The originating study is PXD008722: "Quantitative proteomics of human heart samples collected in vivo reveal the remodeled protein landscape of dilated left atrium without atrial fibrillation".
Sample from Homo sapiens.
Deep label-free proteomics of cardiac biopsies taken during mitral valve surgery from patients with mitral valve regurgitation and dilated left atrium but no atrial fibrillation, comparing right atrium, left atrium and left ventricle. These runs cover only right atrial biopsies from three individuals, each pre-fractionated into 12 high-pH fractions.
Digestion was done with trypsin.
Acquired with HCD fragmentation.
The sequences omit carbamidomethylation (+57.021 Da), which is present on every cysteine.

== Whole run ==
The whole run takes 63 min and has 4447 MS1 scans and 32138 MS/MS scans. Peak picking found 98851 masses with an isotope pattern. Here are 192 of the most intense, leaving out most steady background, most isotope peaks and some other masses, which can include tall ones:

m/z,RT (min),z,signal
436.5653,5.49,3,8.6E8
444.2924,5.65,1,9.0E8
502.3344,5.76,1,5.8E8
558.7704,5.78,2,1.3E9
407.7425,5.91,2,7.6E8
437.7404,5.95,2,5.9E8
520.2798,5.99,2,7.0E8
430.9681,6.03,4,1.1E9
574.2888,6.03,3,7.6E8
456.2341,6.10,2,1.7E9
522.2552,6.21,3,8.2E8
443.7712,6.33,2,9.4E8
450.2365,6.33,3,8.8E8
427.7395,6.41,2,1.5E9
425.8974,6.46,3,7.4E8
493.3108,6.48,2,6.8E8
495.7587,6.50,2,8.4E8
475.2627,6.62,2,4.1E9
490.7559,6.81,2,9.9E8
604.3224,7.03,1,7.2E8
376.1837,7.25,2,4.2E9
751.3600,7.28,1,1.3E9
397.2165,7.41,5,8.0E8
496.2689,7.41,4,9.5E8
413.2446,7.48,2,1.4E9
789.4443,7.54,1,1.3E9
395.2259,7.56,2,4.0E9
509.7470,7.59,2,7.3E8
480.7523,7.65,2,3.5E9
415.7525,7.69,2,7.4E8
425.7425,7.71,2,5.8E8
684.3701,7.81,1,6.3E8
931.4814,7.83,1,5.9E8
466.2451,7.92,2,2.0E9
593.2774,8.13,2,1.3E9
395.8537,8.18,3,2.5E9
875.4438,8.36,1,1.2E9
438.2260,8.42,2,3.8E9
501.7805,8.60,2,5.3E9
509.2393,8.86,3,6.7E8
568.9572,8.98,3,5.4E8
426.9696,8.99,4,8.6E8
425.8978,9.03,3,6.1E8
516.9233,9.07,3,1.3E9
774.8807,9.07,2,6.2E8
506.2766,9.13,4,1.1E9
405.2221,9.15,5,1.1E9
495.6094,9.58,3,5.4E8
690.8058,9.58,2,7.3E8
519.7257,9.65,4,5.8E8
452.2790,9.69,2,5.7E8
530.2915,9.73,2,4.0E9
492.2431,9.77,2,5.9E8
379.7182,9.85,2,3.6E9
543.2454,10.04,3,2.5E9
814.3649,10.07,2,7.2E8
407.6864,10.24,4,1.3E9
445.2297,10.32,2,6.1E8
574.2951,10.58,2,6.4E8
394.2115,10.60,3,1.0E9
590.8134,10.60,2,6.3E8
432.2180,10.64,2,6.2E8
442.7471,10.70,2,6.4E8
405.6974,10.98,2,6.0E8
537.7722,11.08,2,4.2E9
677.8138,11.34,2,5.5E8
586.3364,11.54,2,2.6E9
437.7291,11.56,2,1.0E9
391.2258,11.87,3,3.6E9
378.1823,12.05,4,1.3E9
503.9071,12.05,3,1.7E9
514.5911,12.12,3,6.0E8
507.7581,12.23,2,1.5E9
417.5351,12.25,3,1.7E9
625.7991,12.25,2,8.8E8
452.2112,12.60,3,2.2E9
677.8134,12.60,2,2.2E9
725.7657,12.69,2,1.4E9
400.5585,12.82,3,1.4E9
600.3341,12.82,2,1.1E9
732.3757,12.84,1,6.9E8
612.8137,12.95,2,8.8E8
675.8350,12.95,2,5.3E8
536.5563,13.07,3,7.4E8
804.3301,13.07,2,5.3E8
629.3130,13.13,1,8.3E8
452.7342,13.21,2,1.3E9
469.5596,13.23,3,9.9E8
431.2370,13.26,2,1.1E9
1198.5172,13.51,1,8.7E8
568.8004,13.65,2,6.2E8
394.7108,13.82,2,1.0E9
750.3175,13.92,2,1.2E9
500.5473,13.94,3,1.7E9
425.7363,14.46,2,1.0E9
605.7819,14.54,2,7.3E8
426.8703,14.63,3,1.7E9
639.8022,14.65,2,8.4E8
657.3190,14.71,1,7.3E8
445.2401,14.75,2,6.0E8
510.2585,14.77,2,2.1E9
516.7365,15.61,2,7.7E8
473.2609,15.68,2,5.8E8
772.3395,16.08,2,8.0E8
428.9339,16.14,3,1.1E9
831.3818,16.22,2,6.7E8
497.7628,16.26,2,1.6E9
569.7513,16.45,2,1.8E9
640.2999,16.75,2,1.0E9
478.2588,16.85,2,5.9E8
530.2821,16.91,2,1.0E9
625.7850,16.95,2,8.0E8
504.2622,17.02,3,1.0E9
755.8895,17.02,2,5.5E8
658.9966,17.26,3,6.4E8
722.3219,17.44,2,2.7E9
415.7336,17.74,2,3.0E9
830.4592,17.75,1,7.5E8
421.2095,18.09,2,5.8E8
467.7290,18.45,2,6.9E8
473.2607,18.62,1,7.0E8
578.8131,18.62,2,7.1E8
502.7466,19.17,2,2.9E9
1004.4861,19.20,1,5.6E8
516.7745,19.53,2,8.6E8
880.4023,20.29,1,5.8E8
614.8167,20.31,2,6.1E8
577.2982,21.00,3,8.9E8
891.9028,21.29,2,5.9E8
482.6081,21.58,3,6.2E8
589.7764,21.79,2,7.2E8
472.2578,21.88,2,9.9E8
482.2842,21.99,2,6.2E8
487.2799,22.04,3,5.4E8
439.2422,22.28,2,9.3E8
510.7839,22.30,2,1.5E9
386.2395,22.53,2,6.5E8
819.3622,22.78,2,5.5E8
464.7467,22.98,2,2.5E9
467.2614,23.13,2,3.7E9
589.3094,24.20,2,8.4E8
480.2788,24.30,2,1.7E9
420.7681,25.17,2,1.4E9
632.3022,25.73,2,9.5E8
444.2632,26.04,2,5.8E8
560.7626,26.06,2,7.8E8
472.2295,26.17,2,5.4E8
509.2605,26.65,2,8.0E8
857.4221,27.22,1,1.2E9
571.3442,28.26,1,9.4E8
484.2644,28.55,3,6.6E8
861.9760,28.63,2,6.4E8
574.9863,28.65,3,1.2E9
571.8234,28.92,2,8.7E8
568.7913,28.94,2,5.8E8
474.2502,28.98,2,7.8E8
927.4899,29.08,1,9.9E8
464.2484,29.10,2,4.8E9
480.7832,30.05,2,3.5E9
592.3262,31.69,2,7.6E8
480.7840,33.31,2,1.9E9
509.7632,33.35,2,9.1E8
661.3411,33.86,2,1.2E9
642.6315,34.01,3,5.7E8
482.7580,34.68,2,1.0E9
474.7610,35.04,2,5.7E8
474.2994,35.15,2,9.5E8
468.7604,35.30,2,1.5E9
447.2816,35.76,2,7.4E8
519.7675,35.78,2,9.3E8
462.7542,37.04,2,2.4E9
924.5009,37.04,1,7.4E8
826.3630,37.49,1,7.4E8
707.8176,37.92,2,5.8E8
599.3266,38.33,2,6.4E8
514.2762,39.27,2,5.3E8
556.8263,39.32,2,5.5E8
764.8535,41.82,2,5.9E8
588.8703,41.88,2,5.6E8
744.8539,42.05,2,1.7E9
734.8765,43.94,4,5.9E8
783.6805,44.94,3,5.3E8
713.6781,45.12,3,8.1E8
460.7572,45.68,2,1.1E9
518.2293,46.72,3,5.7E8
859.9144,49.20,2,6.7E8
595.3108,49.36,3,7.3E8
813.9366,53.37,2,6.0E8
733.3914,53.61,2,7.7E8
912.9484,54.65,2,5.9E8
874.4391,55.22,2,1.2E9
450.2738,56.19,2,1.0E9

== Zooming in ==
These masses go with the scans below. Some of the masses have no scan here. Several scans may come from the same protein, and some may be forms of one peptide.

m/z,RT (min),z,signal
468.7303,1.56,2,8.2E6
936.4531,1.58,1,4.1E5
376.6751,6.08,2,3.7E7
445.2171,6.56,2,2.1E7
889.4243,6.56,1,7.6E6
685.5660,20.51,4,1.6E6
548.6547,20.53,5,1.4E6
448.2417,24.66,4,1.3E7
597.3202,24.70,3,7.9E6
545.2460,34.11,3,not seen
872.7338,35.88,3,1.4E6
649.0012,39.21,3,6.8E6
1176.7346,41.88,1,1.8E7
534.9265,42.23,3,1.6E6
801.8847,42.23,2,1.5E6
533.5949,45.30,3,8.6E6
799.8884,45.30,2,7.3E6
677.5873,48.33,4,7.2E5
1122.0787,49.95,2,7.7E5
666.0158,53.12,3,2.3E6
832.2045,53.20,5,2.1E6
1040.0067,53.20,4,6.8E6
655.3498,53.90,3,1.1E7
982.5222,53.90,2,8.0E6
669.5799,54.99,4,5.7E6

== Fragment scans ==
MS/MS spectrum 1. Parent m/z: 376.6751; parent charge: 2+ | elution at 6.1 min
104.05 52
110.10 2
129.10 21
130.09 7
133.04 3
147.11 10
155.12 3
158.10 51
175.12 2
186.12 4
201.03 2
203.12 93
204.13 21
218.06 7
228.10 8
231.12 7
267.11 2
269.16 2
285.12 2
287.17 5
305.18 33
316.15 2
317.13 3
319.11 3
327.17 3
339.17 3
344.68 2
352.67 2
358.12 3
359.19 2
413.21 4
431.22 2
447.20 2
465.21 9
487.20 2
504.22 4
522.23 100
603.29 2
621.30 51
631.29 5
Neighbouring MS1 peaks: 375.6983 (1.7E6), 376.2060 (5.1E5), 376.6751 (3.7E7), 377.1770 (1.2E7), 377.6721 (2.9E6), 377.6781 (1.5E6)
Top candidate: MVGCTGK
Match probability: 99%
From: Protein-L-isoaspartate(D-aspartate) O-methyltransferase (PCMT1, P22061)
Annotation:
147.11  y1
204.13  y2
305.18  y3
465.21  y4
522.23  y5
621.30  y6
231.12  b2
129.10  y1-H2O
130.09  y1-NH3
186.12  y2-H2O
287.17  y3-H2O
447.20  y4-H2O
504.22  y5-H2O
603.29  y6-H2O
203.12  a2
218.06  internal-GC
317.13  internal-VGC
319.11  internal-GCT
104.05  M immonium
133.04  C(cam) immonium

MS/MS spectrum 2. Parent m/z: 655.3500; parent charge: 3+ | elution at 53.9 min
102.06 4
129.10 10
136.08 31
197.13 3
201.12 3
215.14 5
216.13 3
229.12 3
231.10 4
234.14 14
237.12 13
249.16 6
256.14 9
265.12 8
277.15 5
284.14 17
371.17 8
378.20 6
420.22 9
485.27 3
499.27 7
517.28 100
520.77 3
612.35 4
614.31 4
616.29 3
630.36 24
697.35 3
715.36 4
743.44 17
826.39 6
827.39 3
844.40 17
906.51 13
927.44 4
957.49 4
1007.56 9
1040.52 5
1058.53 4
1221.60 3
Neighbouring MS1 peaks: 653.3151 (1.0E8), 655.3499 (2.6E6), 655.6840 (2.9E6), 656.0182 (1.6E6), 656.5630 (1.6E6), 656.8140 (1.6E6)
Top candidate: IDKQETEITYLIPWSK
Match probability: 99%
From: Protein NipSnap homolog 3B (NIPSNAP3B, Q9BS92)
Annotation:
234.14  y2
420.22  y3
517.28  y4
630.36  y5
743.44  y6
906.51  y7
1007.56  y8
229.12  b2
485.27  b4
614.31  b5
715.36  b6
844.40  b7
957.49  b8
1058.53  b9
1221.60  b10
129.10  y1-H2O
216.13  y2-H2O
499.27  y4-H2O
612.35  y5-H2O
697.35  b6-H2O
826.39  b7-H2O
1040.52  b9-H2O
520.77  b9-H2O²⁺
201.12  a2
197.13  internal-IT-H2O
215.14  internal-IT
231.10  internal-ET
237.12  internal-TY-CO
249.16  internal-YL-CO
256.14  internal-PW-CO
265.12  internal-TY
277.15  internal-YL
284.14  internal-PW
371.17  internal-PWS
378.20  internal-ITY
102.06  E immonium
136.08  Y immonium

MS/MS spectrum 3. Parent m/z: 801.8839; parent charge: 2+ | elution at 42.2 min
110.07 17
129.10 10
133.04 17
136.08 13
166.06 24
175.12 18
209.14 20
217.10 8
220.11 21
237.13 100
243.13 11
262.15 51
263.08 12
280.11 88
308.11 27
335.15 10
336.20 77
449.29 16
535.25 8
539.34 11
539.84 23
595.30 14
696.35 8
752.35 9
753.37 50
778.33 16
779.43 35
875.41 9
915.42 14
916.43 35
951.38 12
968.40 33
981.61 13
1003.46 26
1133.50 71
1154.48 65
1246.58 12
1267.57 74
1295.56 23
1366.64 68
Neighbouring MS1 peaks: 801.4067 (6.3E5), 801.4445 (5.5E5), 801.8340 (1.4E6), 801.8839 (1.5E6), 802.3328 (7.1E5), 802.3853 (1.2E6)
Top candidate: VHVLWW(kyn)NESADSR
Match probability: 90%
From: Protein NipSnap homolog 3B (NIPSNAP3B, Q9BS92) (or a close relative)
Annotation:
175.12  y1
262.15  y2
535.25  y5
778.33  y7
968.40  y8
1154.48  y9
1267.57  y10
1366.64  y11
752.35  y12²⁺
237.13  b2
336.20  b3
449.29  b4
951.38  y8-NH3
209.14  a2
110.07  H immonium

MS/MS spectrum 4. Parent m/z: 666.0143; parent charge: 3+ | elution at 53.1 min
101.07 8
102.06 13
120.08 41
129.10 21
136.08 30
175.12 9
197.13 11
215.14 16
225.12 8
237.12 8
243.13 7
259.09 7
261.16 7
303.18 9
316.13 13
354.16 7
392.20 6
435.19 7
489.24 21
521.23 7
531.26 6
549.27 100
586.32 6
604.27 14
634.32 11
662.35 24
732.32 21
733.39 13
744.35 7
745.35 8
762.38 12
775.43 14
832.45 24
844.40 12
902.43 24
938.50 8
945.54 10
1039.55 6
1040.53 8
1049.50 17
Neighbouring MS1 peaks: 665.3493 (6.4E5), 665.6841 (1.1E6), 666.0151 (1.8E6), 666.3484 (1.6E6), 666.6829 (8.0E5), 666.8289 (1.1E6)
Top candidate: IDKQETEITYLIPW(diox)SK
Match probability: 40%
From: Protein NipSnap homolog 3B (NIPSNAP3B, Q9BS92), if the peptide is right
Annotation:
549.27  y4
662.35  y5
775.43  y6
938.50  y7
1039.55  y8
844.40  b7
129.10  y1-H2O
435.19  y3-NH3
531.26  y4-H2O
1040.53  b9-H2O
101.07  Q immonium
102.06  E immonium
136.08  Y immonium

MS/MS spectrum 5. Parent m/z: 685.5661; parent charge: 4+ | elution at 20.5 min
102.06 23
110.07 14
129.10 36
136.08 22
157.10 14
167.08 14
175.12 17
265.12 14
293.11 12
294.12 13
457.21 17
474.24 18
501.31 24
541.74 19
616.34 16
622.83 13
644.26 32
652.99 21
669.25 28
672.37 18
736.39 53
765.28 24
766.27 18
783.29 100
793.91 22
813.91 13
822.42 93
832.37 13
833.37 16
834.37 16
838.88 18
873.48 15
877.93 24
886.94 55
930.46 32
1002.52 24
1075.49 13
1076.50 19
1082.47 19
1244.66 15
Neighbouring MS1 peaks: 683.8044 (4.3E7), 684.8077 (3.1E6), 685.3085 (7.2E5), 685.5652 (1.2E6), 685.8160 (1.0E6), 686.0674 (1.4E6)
Top candidate: EAHSDENPSEGDGAVNKEEKDVNLR
Match probability: 99%
From: Rho guanine nucleotide exchange factor 12 (ARHGEF12, Q9NZN5)
Annotation:
175.12  y1
501.31  y4
616.34  y5
873.48  y7
1002.52  y8
1244.66  y10
622.83  y10²⁺
672.37  y11²⁺
736.39  y13²⁺
793.91  y14²⁺
822.42  y15²⁺
886.94  y16²⁺
930.46  y17²⁺
652.99  y18³⁺
669.25  b6
783.29  b7
813.91  y15-NH3²⁺
877.93  y16-H2O²⁺
765.28  b7-H2O
766.27  b7-NH3
102.06  a1
110.07  H immonium

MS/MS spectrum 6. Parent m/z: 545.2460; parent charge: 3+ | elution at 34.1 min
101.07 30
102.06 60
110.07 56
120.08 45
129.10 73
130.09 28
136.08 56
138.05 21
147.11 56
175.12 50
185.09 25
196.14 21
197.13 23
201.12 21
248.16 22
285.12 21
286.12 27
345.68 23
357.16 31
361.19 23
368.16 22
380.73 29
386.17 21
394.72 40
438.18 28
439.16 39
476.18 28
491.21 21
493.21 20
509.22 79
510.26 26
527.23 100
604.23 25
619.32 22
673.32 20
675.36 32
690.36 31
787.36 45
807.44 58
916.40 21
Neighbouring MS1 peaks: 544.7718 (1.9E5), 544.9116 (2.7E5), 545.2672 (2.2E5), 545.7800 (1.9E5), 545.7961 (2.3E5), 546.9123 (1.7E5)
Top candidate: AM(ox)QEQLENYDFTK as its M+1 isotope
Match probability: 99%
From: EH domain-containing protein 4 (EHD4, Q9H223)
Annotation:
147.11  y1
248.16  y2
510.26  y4
673.32  y5
787.36  y6
916.40  y7
476.18  b4
604.23  b5
129.10  y1-H2O
130.09  y1-NH3
368.16  internal-QEQ-H2O
386.17  internal-QEQ
101.07  Q immonium
102.06  E immonium
120.08  F immonium
136.08  Y immonium

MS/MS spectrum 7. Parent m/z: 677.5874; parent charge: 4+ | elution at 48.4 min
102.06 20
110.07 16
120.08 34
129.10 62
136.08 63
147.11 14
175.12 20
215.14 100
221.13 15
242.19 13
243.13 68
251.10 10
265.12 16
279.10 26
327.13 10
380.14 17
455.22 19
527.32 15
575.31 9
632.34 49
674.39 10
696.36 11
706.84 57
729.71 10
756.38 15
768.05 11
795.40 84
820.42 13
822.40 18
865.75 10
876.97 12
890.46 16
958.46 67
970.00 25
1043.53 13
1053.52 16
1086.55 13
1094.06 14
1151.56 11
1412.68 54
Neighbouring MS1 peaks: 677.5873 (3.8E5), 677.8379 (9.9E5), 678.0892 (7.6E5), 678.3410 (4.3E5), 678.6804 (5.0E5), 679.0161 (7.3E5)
Top candidate: IEYDTFGELKVPNDKYYGAQ(deam)TVR
Match probability: 90%
From: Fumarate hydratase, mitochondrial (FH, P07954)
Annotation:
175.12  y1
575.31  y5
632.34  y6
795.40  y7
958.46  y8
1086.55  y9
1412.68  y12
706.84  y12²⁺
756.38  y13²⁺
820.42  y14²⁺
876.97  y15²⁺
970.00  y17²⁺
1043.53  y18²⁺
1094.06  y19²⁺
729.71  y19³⁺
1151.56  y20²⁺
768.05  y20³⁺
822.40  y21³⁺
243.13  b2
215.14  a2
242.19  internal-LK
251.10  internal-YD-CO
279.10  internal-YD
327.13  internal-PND
380.14  internal-YDT
455.22  internal-PNDK
102.06  E immonium
120.08  F immonium
136.08  Y immonium

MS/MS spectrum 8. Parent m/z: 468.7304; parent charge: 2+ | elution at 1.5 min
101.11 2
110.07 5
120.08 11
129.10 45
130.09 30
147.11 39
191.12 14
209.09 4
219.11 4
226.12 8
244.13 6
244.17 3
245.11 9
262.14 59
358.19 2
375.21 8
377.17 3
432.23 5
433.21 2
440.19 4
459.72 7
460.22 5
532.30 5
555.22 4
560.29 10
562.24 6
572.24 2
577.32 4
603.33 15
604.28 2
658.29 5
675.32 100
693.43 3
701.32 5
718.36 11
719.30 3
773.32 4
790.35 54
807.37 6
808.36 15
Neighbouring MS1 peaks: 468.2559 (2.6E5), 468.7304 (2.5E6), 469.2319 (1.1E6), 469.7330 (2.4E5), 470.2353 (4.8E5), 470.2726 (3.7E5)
Top candidate: AFRGQDDK
Match probability: 99%
From: EH domain-containing protein 4 (EHD4, Q9H223)
Annotation:
147.11  y1
262.14  y2
377.17  y3
562.24  y5
433.21  y7²⁺
219.11  b2
375.21  b3
432.23  b4
560.29  b5
675.32  b6
790.35  b7
129.10  y1-H2O
130.09  y1-NH3
244.13  y2-H2O
245.11  y2-NH3
701.32  y6-NH3
358.19  b3-NH3
658.29  b6-NH3
773.32  b7-NH3
191.12  a2
532.30  a5
459.72  precursor-H2O²⁺
460.22  precursor-NH3²⁺
101.11  K immonium
120.08  F immonium

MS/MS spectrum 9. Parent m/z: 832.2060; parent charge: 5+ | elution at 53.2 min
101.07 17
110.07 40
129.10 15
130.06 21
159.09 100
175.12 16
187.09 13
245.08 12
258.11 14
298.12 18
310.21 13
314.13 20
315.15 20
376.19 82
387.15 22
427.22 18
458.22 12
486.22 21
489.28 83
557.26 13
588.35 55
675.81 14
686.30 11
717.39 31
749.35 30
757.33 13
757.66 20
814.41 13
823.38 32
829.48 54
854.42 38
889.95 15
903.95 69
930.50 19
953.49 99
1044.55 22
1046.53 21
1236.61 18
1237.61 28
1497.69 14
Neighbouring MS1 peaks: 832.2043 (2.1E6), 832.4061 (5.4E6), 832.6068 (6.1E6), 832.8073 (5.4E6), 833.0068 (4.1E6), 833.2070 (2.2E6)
Top candidate: AADEVAEGKLNDHFPLVVWQTGSGTQTNM(ox)NVNEVISNR
Match probability: 90%
From: Fumarate hydratase, mitochondrial (FH, P07954)
Annotation:
175.12  y1
376.19  y3
489.28  y4
588.35  y5
717.39  y6
930.50  y8
1044.55  y9
258.11  b3
387.15  b4
486.22  b5
557.26  b6
686.30  b7
675.81  b13²⁺
1497.69  b14
749.35  b14²⁺
854.42  b16²⁺
903.95  b17²⁺
953.49  b18²⁺
1046.53  b19²⁺
814.41  y7-NH3
458.22  a5
245.08  internal-DE
310.21  internal-PLV
315.15  internal-WQ
101.07  Q immonium
110.07  H immonium
159.09  W immonium

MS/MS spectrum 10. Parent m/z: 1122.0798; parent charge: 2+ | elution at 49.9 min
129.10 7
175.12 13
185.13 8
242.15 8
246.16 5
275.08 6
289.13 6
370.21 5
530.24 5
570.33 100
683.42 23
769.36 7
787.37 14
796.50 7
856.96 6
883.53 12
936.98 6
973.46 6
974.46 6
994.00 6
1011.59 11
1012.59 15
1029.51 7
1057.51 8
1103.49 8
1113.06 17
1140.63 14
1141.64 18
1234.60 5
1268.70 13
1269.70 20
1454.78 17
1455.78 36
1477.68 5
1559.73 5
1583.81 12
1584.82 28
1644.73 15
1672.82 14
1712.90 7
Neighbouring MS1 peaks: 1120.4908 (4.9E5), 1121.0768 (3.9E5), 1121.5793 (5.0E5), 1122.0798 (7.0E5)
Top candidate: ALANCKEWQEQSIIPNLAR as its M+2 isotope
Match probability: 60%
Other possibilities: ALANCKEWQ(deam)EQSIIPNLAR as its M+1 isotope [40%]
From: Protein NipSnap homolog 3B (NIPSNAP3B, Q9BS92)
Annotation under the best match:
175.12  y1
246.16  y2
570.33  y5
683.42  y6
796.50  y7
883.53  y8
1011.59  y9
1140.63  y10
1268.70  y11
1454.78  y12
1583.81  y13
185.13  b2
370.21  b4
530.24  b5
787.37  b7
973.46  b8
769.36  b7-H2O
275.08  internal-NC
289.13  internal-CK
974.46  b8 isotope
1012.59  y9 isotope
1141.64  y10 isotope
1269.70  y11 isotope
1455.78  y12 isotope
1584.82  y13 isotope

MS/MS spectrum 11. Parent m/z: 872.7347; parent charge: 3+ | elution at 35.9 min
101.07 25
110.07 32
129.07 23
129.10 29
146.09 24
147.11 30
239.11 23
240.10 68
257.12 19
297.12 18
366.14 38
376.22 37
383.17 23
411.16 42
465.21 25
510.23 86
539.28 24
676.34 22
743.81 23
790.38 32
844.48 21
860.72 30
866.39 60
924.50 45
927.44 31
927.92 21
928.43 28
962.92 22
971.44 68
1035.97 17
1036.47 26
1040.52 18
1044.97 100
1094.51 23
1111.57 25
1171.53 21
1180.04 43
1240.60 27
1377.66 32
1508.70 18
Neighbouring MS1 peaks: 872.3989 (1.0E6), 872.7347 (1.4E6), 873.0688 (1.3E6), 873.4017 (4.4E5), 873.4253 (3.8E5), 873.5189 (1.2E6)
Top candidate: QEGNVFSCSVMHEALHNHYTQK
Match probability: 90%
From: Immunoglobulin heavy constant gamma 4 (IGHG4, P01861)
Annotation:
147.11  y1
376.22  y3
539.28  y4
676.34  y5
790.38  y6
927.44  y7
1040.52  y8
1111.57  y9
1240.60  y10
1377.66  y11
1508.70  y12
927.92  y15²⁺
971.44  y16²⁺
1044.97  y17²⁺
1094.51  y18²⁺
1180.04  y20²⁺
129.10  y1-H2O
962.92  y16-NH3²⁺
1035.97  y17-H2O²⁺
1036.47  y17-NH3²⁺
240.10  b2-H2O
297.12  b3-H2O
411.16  b4-H2O
510.23  b5-H2O
101.07  a1
110.07  H immonium
928.43  y15²⁺ isotope

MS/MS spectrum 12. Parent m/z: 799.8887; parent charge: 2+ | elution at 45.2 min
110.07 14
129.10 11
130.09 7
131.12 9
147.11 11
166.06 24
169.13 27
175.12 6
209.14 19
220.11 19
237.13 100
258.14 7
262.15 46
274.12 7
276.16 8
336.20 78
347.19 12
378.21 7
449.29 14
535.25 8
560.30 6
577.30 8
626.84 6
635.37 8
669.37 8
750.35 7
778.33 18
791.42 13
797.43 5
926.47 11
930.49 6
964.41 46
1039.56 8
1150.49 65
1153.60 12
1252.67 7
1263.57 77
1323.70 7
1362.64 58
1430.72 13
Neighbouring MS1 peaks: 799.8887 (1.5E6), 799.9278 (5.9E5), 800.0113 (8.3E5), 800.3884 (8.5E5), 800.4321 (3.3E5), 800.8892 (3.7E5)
Relative to scan 3, this peptide measures about 3.99 Da lighter. The peaks in common include that scan's b2, b3, b4, y1, y2, y5 and y7. Moved by the same mass, divided by the ion's charge: that scan's y8 to 964.41, y9 to 1150.49, y10 to 1263.57, y11 to 1362.64, y12²⁺ to 750.35.
Top candidate: VHVLWWNESADSR
Match probability: 99%
From: Protein NipSnap homolog 3B (NIPSNAP3B, Q9BS92) (or a close relative)
Annotation:
175.12  y1
262.15  y2
535.25  y5
778.33  y7
964.41  y8
1150.49  y9
1263.57  y10
1362.64  y11
750.35  y12²⁺
237.13  b2
336.20  b3
449.29  b4
635.37  b5
209.14  a2
110.07  H immonium

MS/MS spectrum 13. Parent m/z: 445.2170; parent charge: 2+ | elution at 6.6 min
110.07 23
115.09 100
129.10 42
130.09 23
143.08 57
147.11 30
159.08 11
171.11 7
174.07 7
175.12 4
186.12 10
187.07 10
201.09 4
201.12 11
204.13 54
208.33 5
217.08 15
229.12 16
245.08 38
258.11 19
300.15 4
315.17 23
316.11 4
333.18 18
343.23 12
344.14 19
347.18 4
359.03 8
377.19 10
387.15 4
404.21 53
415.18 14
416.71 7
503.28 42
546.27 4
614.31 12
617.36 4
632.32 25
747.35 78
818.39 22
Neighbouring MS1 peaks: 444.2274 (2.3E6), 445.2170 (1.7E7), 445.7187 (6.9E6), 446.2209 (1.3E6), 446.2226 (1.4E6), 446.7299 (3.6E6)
Top candidate: AADEVAEGK
Match probability: 99%
From: Fumarate hydratase, mitochondrial (FH, P07954)
Annotation:
147.11  y1
204.13  y2
333.18  y3
404.21  y4
503.28  y5
632.32  y6
747.35  y7
818.39  y8
143.08  b2
258.11  b3
387.15  b4
129.10  y1-H2O
130.09  y1-NH3
186.12  y2-H2O
315.17  y3-H2O
614.31  y6-H2O
115.09  a2
159.08  internal-AD-CO
171.11  internal-VA
187.07  internal-AD
201.09  internal-AE
201.12  internal-EV-CO
217.08  internal-DE-CO
229.12  internal-EV
245.08  internal-DE
300.15  internal-EVA
316.11  internal-ADE
344.14  internal-DEV
415.18  internal-ADEV

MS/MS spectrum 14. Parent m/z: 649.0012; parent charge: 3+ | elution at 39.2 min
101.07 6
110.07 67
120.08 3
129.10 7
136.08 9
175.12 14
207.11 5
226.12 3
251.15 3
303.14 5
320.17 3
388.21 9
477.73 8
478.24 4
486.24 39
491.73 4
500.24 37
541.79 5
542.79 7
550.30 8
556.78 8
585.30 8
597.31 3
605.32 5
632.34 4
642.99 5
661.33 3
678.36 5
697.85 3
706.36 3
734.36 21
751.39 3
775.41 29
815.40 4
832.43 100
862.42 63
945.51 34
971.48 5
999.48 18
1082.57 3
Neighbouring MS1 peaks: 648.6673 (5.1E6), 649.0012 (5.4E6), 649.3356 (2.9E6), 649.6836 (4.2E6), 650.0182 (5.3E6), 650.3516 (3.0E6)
Top candidate: YRWVEQHLGPQFVER as its M+1 isotope
Match probability: 99%
From: 5'(3')-deoxyribonucleotidase, cytosolic type (NT5C, Q8TCD5)
Annotation:
175.12  y1
550.30  y4
678.36  y5
775.41  y6
388.21  y6²⁺
832.43  y7
945.51  y8
1082.57  y9
541.79  y9²⁺
320.17  b2
605.32  b4
734.36  b5
862.42  b6
999.48  b7
500.24  b7²⁺
556.78  b8²⁺
585.30  b9²⁺
697.85  b11²⁺
661.33  y5-NH3
815.40  y7-NH3
597.31  y10-NH3²⁺
303.14  b2-NH3
491.73  b7-NH3²⁺
706.36  a5
971.48  a7
642.99  precursor-NH3³⁺
226.12  internal-PQ
251.15  internal-HL
101.07  Q immonium
110.07  H immonium
120.08  F immonium
136.08  Y immonium

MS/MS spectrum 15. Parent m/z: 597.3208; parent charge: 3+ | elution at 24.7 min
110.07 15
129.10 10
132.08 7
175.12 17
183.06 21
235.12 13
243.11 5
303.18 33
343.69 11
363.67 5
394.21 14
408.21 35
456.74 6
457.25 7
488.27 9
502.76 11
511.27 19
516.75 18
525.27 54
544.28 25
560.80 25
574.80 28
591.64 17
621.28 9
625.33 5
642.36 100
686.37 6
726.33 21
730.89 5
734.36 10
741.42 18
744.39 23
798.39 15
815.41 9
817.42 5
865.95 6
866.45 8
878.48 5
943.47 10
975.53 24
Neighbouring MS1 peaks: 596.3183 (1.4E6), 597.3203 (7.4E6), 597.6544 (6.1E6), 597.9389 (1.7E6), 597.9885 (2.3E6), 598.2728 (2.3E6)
Top candidate: RRFPEEPHVPLEQR
Match probability: 99%
From: 5'(3')-deoxyribonucleotidase, cytosolic type (NT5C, Q8TCD5)
Annotation:
175.12  y1
303.18  y2
642.36  y5
741.42  y6
878.48  y7
975.53  y8
488.27  y8²⁺
817.42  y13²⁺
686.37  b5
343.69  b5²⁺
815.41  b6
408.21  b6²⁺
456.74  b7²⁺
525.27  b8²⁺
574.80  b9²⁺
744.39  b12²⁺
625.33  y5-NH3
544.28  y9-NH3²⁺
798.39  b6-NH3
516.75  b8-NH3²⁺
591.64  precursor-NH3³⁺
235.12  internal-PH
110.07  H immonium

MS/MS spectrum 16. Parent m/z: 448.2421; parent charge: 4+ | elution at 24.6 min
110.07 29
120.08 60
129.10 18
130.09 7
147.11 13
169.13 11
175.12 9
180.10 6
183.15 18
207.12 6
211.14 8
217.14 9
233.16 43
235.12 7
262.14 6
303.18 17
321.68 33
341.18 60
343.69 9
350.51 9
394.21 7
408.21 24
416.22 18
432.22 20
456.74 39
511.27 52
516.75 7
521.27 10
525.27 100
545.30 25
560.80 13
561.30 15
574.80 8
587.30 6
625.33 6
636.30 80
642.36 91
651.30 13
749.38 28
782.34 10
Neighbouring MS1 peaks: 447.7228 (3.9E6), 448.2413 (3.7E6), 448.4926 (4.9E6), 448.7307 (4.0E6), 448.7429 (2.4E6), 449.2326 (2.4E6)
The same neutral mass as scan 15, at another charge and at about the same time. Shared peaks include scan 15's b5²⁺, b6²⁺, b7²⁺, b8²⁺, b9²⁺, y1, y2 and y5.
Top candidate: RRFPEEPHVPLEQR
Match probability: 99%
From: 5'(3')-deoxyribonucleotidase, cytosolic type (NT5C, Q8TCD5)
Annotation:
175.12  y1
303.18  y2
432.22  y3
545.30  y4
642.36  y5
321.68  y5²⁺
343.69  b5²⁺
408.21  b6²⁺
456.74  b7²⁺
525.27  b8²⁺
350.51  b8³⁺
574.80  b9²⁺
625.33  y5-NH3
516.75  b8-NH3²⁺
183.15  internal-PL-CO
207.12  internal-PH-CO
211.14  internal-PL
235.12  internal-PH
110.07  H immonium
120.08  F immonium

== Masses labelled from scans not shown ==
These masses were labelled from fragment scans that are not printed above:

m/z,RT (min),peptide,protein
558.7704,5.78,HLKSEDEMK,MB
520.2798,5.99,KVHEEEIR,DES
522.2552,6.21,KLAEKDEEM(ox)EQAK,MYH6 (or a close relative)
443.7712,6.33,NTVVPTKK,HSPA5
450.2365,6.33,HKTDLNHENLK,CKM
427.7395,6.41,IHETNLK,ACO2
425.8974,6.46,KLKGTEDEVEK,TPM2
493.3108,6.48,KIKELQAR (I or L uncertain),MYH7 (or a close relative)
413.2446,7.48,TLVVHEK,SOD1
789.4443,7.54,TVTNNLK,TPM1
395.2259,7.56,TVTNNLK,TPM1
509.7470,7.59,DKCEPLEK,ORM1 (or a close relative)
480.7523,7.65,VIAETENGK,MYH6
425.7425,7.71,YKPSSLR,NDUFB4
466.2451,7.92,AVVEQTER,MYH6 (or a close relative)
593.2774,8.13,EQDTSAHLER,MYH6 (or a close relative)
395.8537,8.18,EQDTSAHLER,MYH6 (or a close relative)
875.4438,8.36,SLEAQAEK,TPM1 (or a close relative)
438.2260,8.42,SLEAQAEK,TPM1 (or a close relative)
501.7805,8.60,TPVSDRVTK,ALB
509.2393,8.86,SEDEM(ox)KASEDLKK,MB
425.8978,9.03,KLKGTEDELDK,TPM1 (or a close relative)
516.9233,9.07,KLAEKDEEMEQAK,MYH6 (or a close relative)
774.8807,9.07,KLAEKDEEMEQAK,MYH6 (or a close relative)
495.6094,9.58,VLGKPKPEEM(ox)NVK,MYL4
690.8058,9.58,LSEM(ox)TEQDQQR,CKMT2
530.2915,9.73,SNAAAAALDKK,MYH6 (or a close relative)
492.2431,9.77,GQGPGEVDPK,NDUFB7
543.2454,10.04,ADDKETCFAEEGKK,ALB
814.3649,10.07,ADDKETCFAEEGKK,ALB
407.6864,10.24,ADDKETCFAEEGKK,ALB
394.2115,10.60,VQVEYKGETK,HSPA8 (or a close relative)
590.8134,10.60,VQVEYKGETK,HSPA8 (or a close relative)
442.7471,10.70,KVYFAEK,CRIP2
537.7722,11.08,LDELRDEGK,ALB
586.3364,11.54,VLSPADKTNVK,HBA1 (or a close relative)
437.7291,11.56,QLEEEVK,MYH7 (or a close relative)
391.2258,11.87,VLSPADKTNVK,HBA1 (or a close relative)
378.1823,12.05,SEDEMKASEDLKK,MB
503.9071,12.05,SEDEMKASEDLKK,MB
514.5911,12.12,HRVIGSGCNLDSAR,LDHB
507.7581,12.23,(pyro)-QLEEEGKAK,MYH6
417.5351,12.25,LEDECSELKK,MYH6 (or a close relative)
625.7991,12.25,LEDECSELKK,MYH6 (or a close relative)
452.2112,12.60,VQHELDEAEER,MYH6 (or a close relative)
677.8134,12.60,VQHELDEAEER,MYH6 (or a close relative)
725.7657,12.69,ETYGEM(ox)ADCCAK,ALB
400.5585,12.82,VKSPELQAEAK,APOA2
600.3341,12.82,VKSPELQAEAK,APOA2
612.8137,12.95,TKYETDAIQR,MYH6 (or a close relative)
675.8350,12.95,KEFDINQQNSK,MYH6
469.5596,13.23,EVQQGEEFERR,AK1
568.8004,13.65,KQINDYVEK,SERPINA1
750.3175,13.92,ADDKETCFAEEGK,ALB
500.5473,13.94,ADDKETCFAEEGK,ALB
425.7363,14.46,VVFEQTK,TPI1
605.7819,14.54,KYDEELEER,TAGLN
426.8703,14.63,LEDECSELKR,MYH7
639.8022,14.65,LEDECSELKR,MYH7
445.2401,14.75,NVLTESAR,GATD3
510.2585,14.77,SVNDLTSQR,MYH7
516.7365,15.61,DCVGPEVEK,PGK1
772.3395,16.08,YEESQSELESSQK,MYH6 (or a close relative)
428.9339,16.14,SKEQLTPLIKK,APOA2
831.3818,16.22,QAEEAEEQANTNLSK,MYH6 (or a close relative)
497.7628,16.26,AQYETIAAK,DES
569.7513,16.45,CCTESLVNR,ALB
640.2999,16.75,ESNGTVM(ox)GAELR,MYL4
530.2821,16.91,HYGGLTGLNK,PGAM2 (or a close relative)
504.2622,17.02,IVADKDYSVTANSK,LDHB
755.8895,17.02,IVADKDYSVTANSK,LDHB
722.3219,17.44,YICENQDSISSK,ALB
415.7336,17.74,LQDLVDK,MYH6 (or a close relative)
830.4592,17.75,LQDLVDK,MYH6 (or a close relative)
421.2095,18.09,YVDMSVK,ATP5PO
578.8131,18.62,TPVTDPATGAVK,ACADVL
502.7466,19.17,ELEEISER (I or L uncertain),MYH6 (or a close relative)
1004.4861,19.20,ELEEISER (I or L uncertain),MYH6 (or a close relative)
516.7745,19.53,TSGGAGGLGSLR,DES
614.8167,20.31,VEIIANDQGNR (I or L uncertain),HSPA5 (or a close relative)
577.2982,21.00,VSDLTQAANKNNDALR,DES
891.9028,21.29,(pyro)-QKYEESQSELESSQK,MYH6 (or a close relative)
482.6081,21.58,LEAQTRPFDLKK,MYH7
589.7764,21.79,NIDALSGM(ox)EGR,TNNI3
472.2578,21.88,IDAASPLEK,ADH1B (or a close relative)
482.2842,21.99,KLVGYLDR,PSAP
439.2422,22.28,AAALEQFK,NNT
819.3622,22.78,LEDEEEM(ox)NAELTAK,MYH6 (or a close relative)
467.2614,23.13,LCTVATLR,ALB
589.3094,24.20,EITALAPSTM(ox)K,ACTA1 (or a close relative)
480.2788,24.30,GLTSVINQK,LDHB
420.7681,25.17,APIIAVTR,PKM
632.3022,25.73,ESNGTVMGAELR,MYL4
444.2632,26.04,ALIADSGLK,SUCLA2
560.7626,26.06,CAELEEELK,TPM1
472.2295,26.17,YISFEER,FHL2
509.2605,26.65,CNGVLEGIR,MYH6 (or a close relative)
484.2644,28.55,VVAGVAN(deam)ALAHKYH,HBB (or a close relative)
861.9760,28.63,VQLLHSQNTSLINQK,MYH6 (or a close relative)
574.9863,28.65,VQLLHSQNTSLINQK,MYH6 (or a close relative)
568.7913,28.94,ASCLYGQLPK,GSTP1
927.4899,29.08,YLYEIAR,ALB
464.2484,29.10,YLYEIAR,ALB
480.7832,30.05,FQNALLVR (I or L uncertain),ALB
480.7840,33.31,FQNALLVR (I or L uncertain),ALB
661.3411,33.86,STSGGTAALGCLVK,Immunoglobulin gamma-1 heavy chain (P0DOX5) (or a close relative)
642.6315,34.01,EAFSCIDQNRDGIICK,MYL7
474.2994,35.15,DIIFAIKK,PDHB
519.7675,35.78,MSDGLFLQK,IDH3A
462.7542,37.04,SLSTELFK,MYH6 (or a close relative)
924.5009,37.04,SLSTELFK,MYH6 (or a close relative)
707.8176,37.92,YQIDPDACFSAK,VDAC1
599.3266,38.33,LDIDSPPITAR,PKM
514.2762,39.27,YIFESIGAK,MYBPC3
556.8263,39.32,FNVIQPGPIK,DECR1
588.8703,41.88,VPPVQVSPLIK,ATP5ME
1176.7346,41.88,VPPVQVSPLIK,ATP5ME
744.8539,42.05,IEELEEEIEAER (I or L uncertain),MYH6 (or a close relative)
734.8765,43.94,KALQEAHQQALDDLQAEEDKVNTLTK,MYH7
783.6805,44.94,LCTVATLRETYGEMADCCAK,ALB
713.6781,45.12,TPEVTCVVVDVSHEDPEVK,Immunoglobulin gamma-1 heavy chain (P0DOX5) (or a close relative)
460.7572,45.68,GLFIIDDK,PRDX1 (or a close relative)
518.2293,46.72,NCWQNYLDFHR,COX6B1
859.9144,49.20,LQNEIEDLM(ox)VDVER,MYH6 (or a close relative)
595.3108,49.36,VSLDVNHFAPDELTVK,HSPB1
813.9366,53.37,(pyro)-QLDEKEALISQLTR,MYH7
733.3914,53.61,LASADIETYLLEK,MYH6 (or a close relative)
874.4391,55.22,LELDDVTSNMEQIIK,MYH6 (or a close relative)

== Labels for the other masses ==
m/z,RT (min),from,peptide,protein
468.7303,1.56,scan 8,AFRGQDDK,EHD4
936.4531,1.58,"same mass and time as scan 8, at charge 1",AFRGQDDK,EHD4
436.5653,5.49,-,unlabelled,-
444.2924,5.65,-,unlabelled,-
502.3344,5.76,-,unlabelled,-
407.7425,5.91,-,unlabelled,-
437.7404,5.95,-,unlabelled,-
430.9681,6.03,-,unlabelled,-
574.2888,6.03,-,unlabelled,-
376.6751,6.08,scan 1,MVGCTGK,PCMT1
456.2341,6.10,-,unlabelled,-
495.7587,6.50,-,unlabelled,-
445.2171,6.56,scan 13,AADEVAEGK,FH
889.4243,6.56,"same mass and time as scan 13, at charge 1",AADEVAEGK,FH
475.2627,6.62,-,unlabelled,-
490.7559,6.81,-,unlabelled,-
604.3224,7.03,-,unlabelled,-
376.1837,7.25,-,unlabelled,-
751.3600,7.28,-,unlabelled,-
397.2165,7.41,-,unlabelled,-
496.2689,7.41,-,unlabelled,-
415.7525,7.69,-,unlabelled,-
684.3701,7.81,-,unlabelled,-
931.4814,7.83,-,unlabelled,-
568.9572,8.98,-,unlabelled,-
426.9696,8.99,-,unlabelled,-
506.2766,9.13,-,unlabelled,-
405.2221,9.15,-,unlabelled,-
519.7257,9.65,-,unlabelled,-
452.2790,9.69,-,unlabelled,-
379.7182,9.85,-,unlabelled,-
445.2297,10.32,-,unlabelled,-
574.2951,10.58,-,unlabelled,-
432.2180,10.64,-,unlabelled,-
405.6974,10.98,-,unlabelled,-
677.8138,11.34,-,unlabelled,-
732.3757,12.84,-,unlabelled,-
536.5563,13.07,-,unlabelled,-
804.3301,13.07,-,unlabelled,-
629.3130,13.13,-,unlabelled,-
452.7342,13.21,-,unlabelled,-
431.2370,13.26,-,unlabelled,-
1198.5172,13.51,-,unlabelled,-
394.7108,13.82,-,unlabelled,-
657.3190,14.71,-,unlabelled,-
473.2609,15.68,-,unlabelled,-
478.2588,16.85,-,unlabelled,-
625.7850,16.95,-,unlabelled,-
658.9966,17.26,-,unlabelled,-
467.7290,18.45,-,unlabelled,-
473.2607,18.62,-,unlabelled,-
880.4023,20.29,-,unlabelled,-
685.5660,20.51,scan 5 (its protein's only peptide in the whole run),EAHSDENPSEGDGAVNKEEKDVNLR,ARHGEF12 (rests on one peptide)
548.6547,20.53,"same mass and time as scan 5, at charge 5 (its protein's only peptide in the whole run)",EAHSDENPSEGDGAVNKEEKDVNLR,ARHGEF12 (rests on one peptide)
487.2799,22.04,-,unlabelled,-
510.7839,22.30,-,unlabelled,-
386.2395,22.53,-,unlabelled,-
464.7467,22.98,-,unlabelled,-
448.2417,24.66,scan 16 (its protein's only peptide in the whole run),RRFPEEPHVPLEQR,NT5C (rests on one peptide)
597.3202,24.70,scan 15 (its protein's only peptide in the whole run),RRFPEEPHVPLEQR,NT5C (rests on one peptide)
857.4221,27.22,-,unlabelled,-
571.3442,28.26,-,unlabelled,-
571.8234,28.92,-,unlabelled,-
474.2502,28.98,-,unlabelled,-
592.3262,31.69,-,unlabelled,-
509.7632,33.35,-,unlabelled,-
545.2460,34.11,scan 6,AM(ox)QEQLENYDFTK as its M+1 isotope,EHD4
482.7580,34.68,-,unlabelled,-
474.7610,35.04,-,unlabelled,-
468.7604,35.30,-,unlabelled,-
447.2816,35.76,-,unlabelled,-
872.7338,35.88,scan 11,QEGNVFSCSVMHEALHNHYTQK,IGHG4
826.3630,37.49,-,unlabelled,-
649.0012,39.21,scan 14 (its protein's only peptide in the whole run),YRWVEQHLGPQFVER as its M+1 isotope,NT5C (rests on one peptide)
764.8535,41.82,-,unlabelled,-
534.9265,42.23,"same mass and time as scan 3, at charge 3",VHVLWW(kyn)NESADSR,NIPSNAP3B (or a close relative)
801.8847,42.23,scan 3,VHVLWW(kyn)NESADSR,NIPSNAP3B (or a close relative)
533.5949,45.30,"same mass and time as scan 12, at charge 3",VHVLWWNESADSR,NIPSNAP3B (or a close relative)
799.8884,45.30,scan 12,VHVLWWNESADSR,NIPSNAP3B (or a close relative)
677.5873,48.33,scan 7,IEYDTFGELKVPNDKYYGAQ(deam)TVR,FH
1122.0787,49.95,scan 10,ALANCKEWQEQSIIPNLAR as its M+2 isotope (uncertain),NIPSNAP3B
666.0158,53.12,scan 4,IDKQETEITYLIPW(diox)SK (only a guess),"NIPSNAP3B, if the peptide is right"
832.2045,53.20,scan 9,AADEVAEGKLNDHFPLVVWQTGSGTQTNM(ox)NVNEVISNR,FH
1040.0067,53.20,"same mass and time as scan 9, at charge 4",AADEVAEGKLNDHFPLVVWQTGSGTQTNM(ox)NVNEVISNR,FH
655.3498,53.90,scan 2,IDKQETEITYLIPWSK,NIPSNAP3B
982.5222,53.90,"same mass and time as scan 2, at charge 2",IDKQETEITYLIPWSK,NIPSNAP3B
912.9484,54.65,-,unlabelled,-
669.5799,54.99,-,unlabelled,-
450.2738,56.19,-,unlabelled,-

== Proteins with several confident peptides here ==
- Scans 2, 3, 10 and 12: 3 peptides of Protein NipSnap homolog 3B (NIPSNAP3B, Q9BS92). These scans cover residues 102-136 and 194-206 of its 247 residues. 1 of the peptides could also come from a close relative. Scan 4 may belong here too.
- Scans 6 and 8: 2 peptides of EH domain-containing protein 4 (EHD4, Q9H223). These scans cover residues 209-216 and 361-373 of its 541 residues.
- Scans 7, 9 and 13: 3 peptides of Fumarate hydratase, mitochondrial (FH, P07954). These scans cover residues 52-74 and 123-160 of its 510 residues.
- Scans 14, 15 and 16: 2 peptides of 5'(3')-deoxyribonucleotidase, cytosolic type (NT5C, Q8TCD5). These scans cover residues 28-41 and 113-127 of its 201 residues.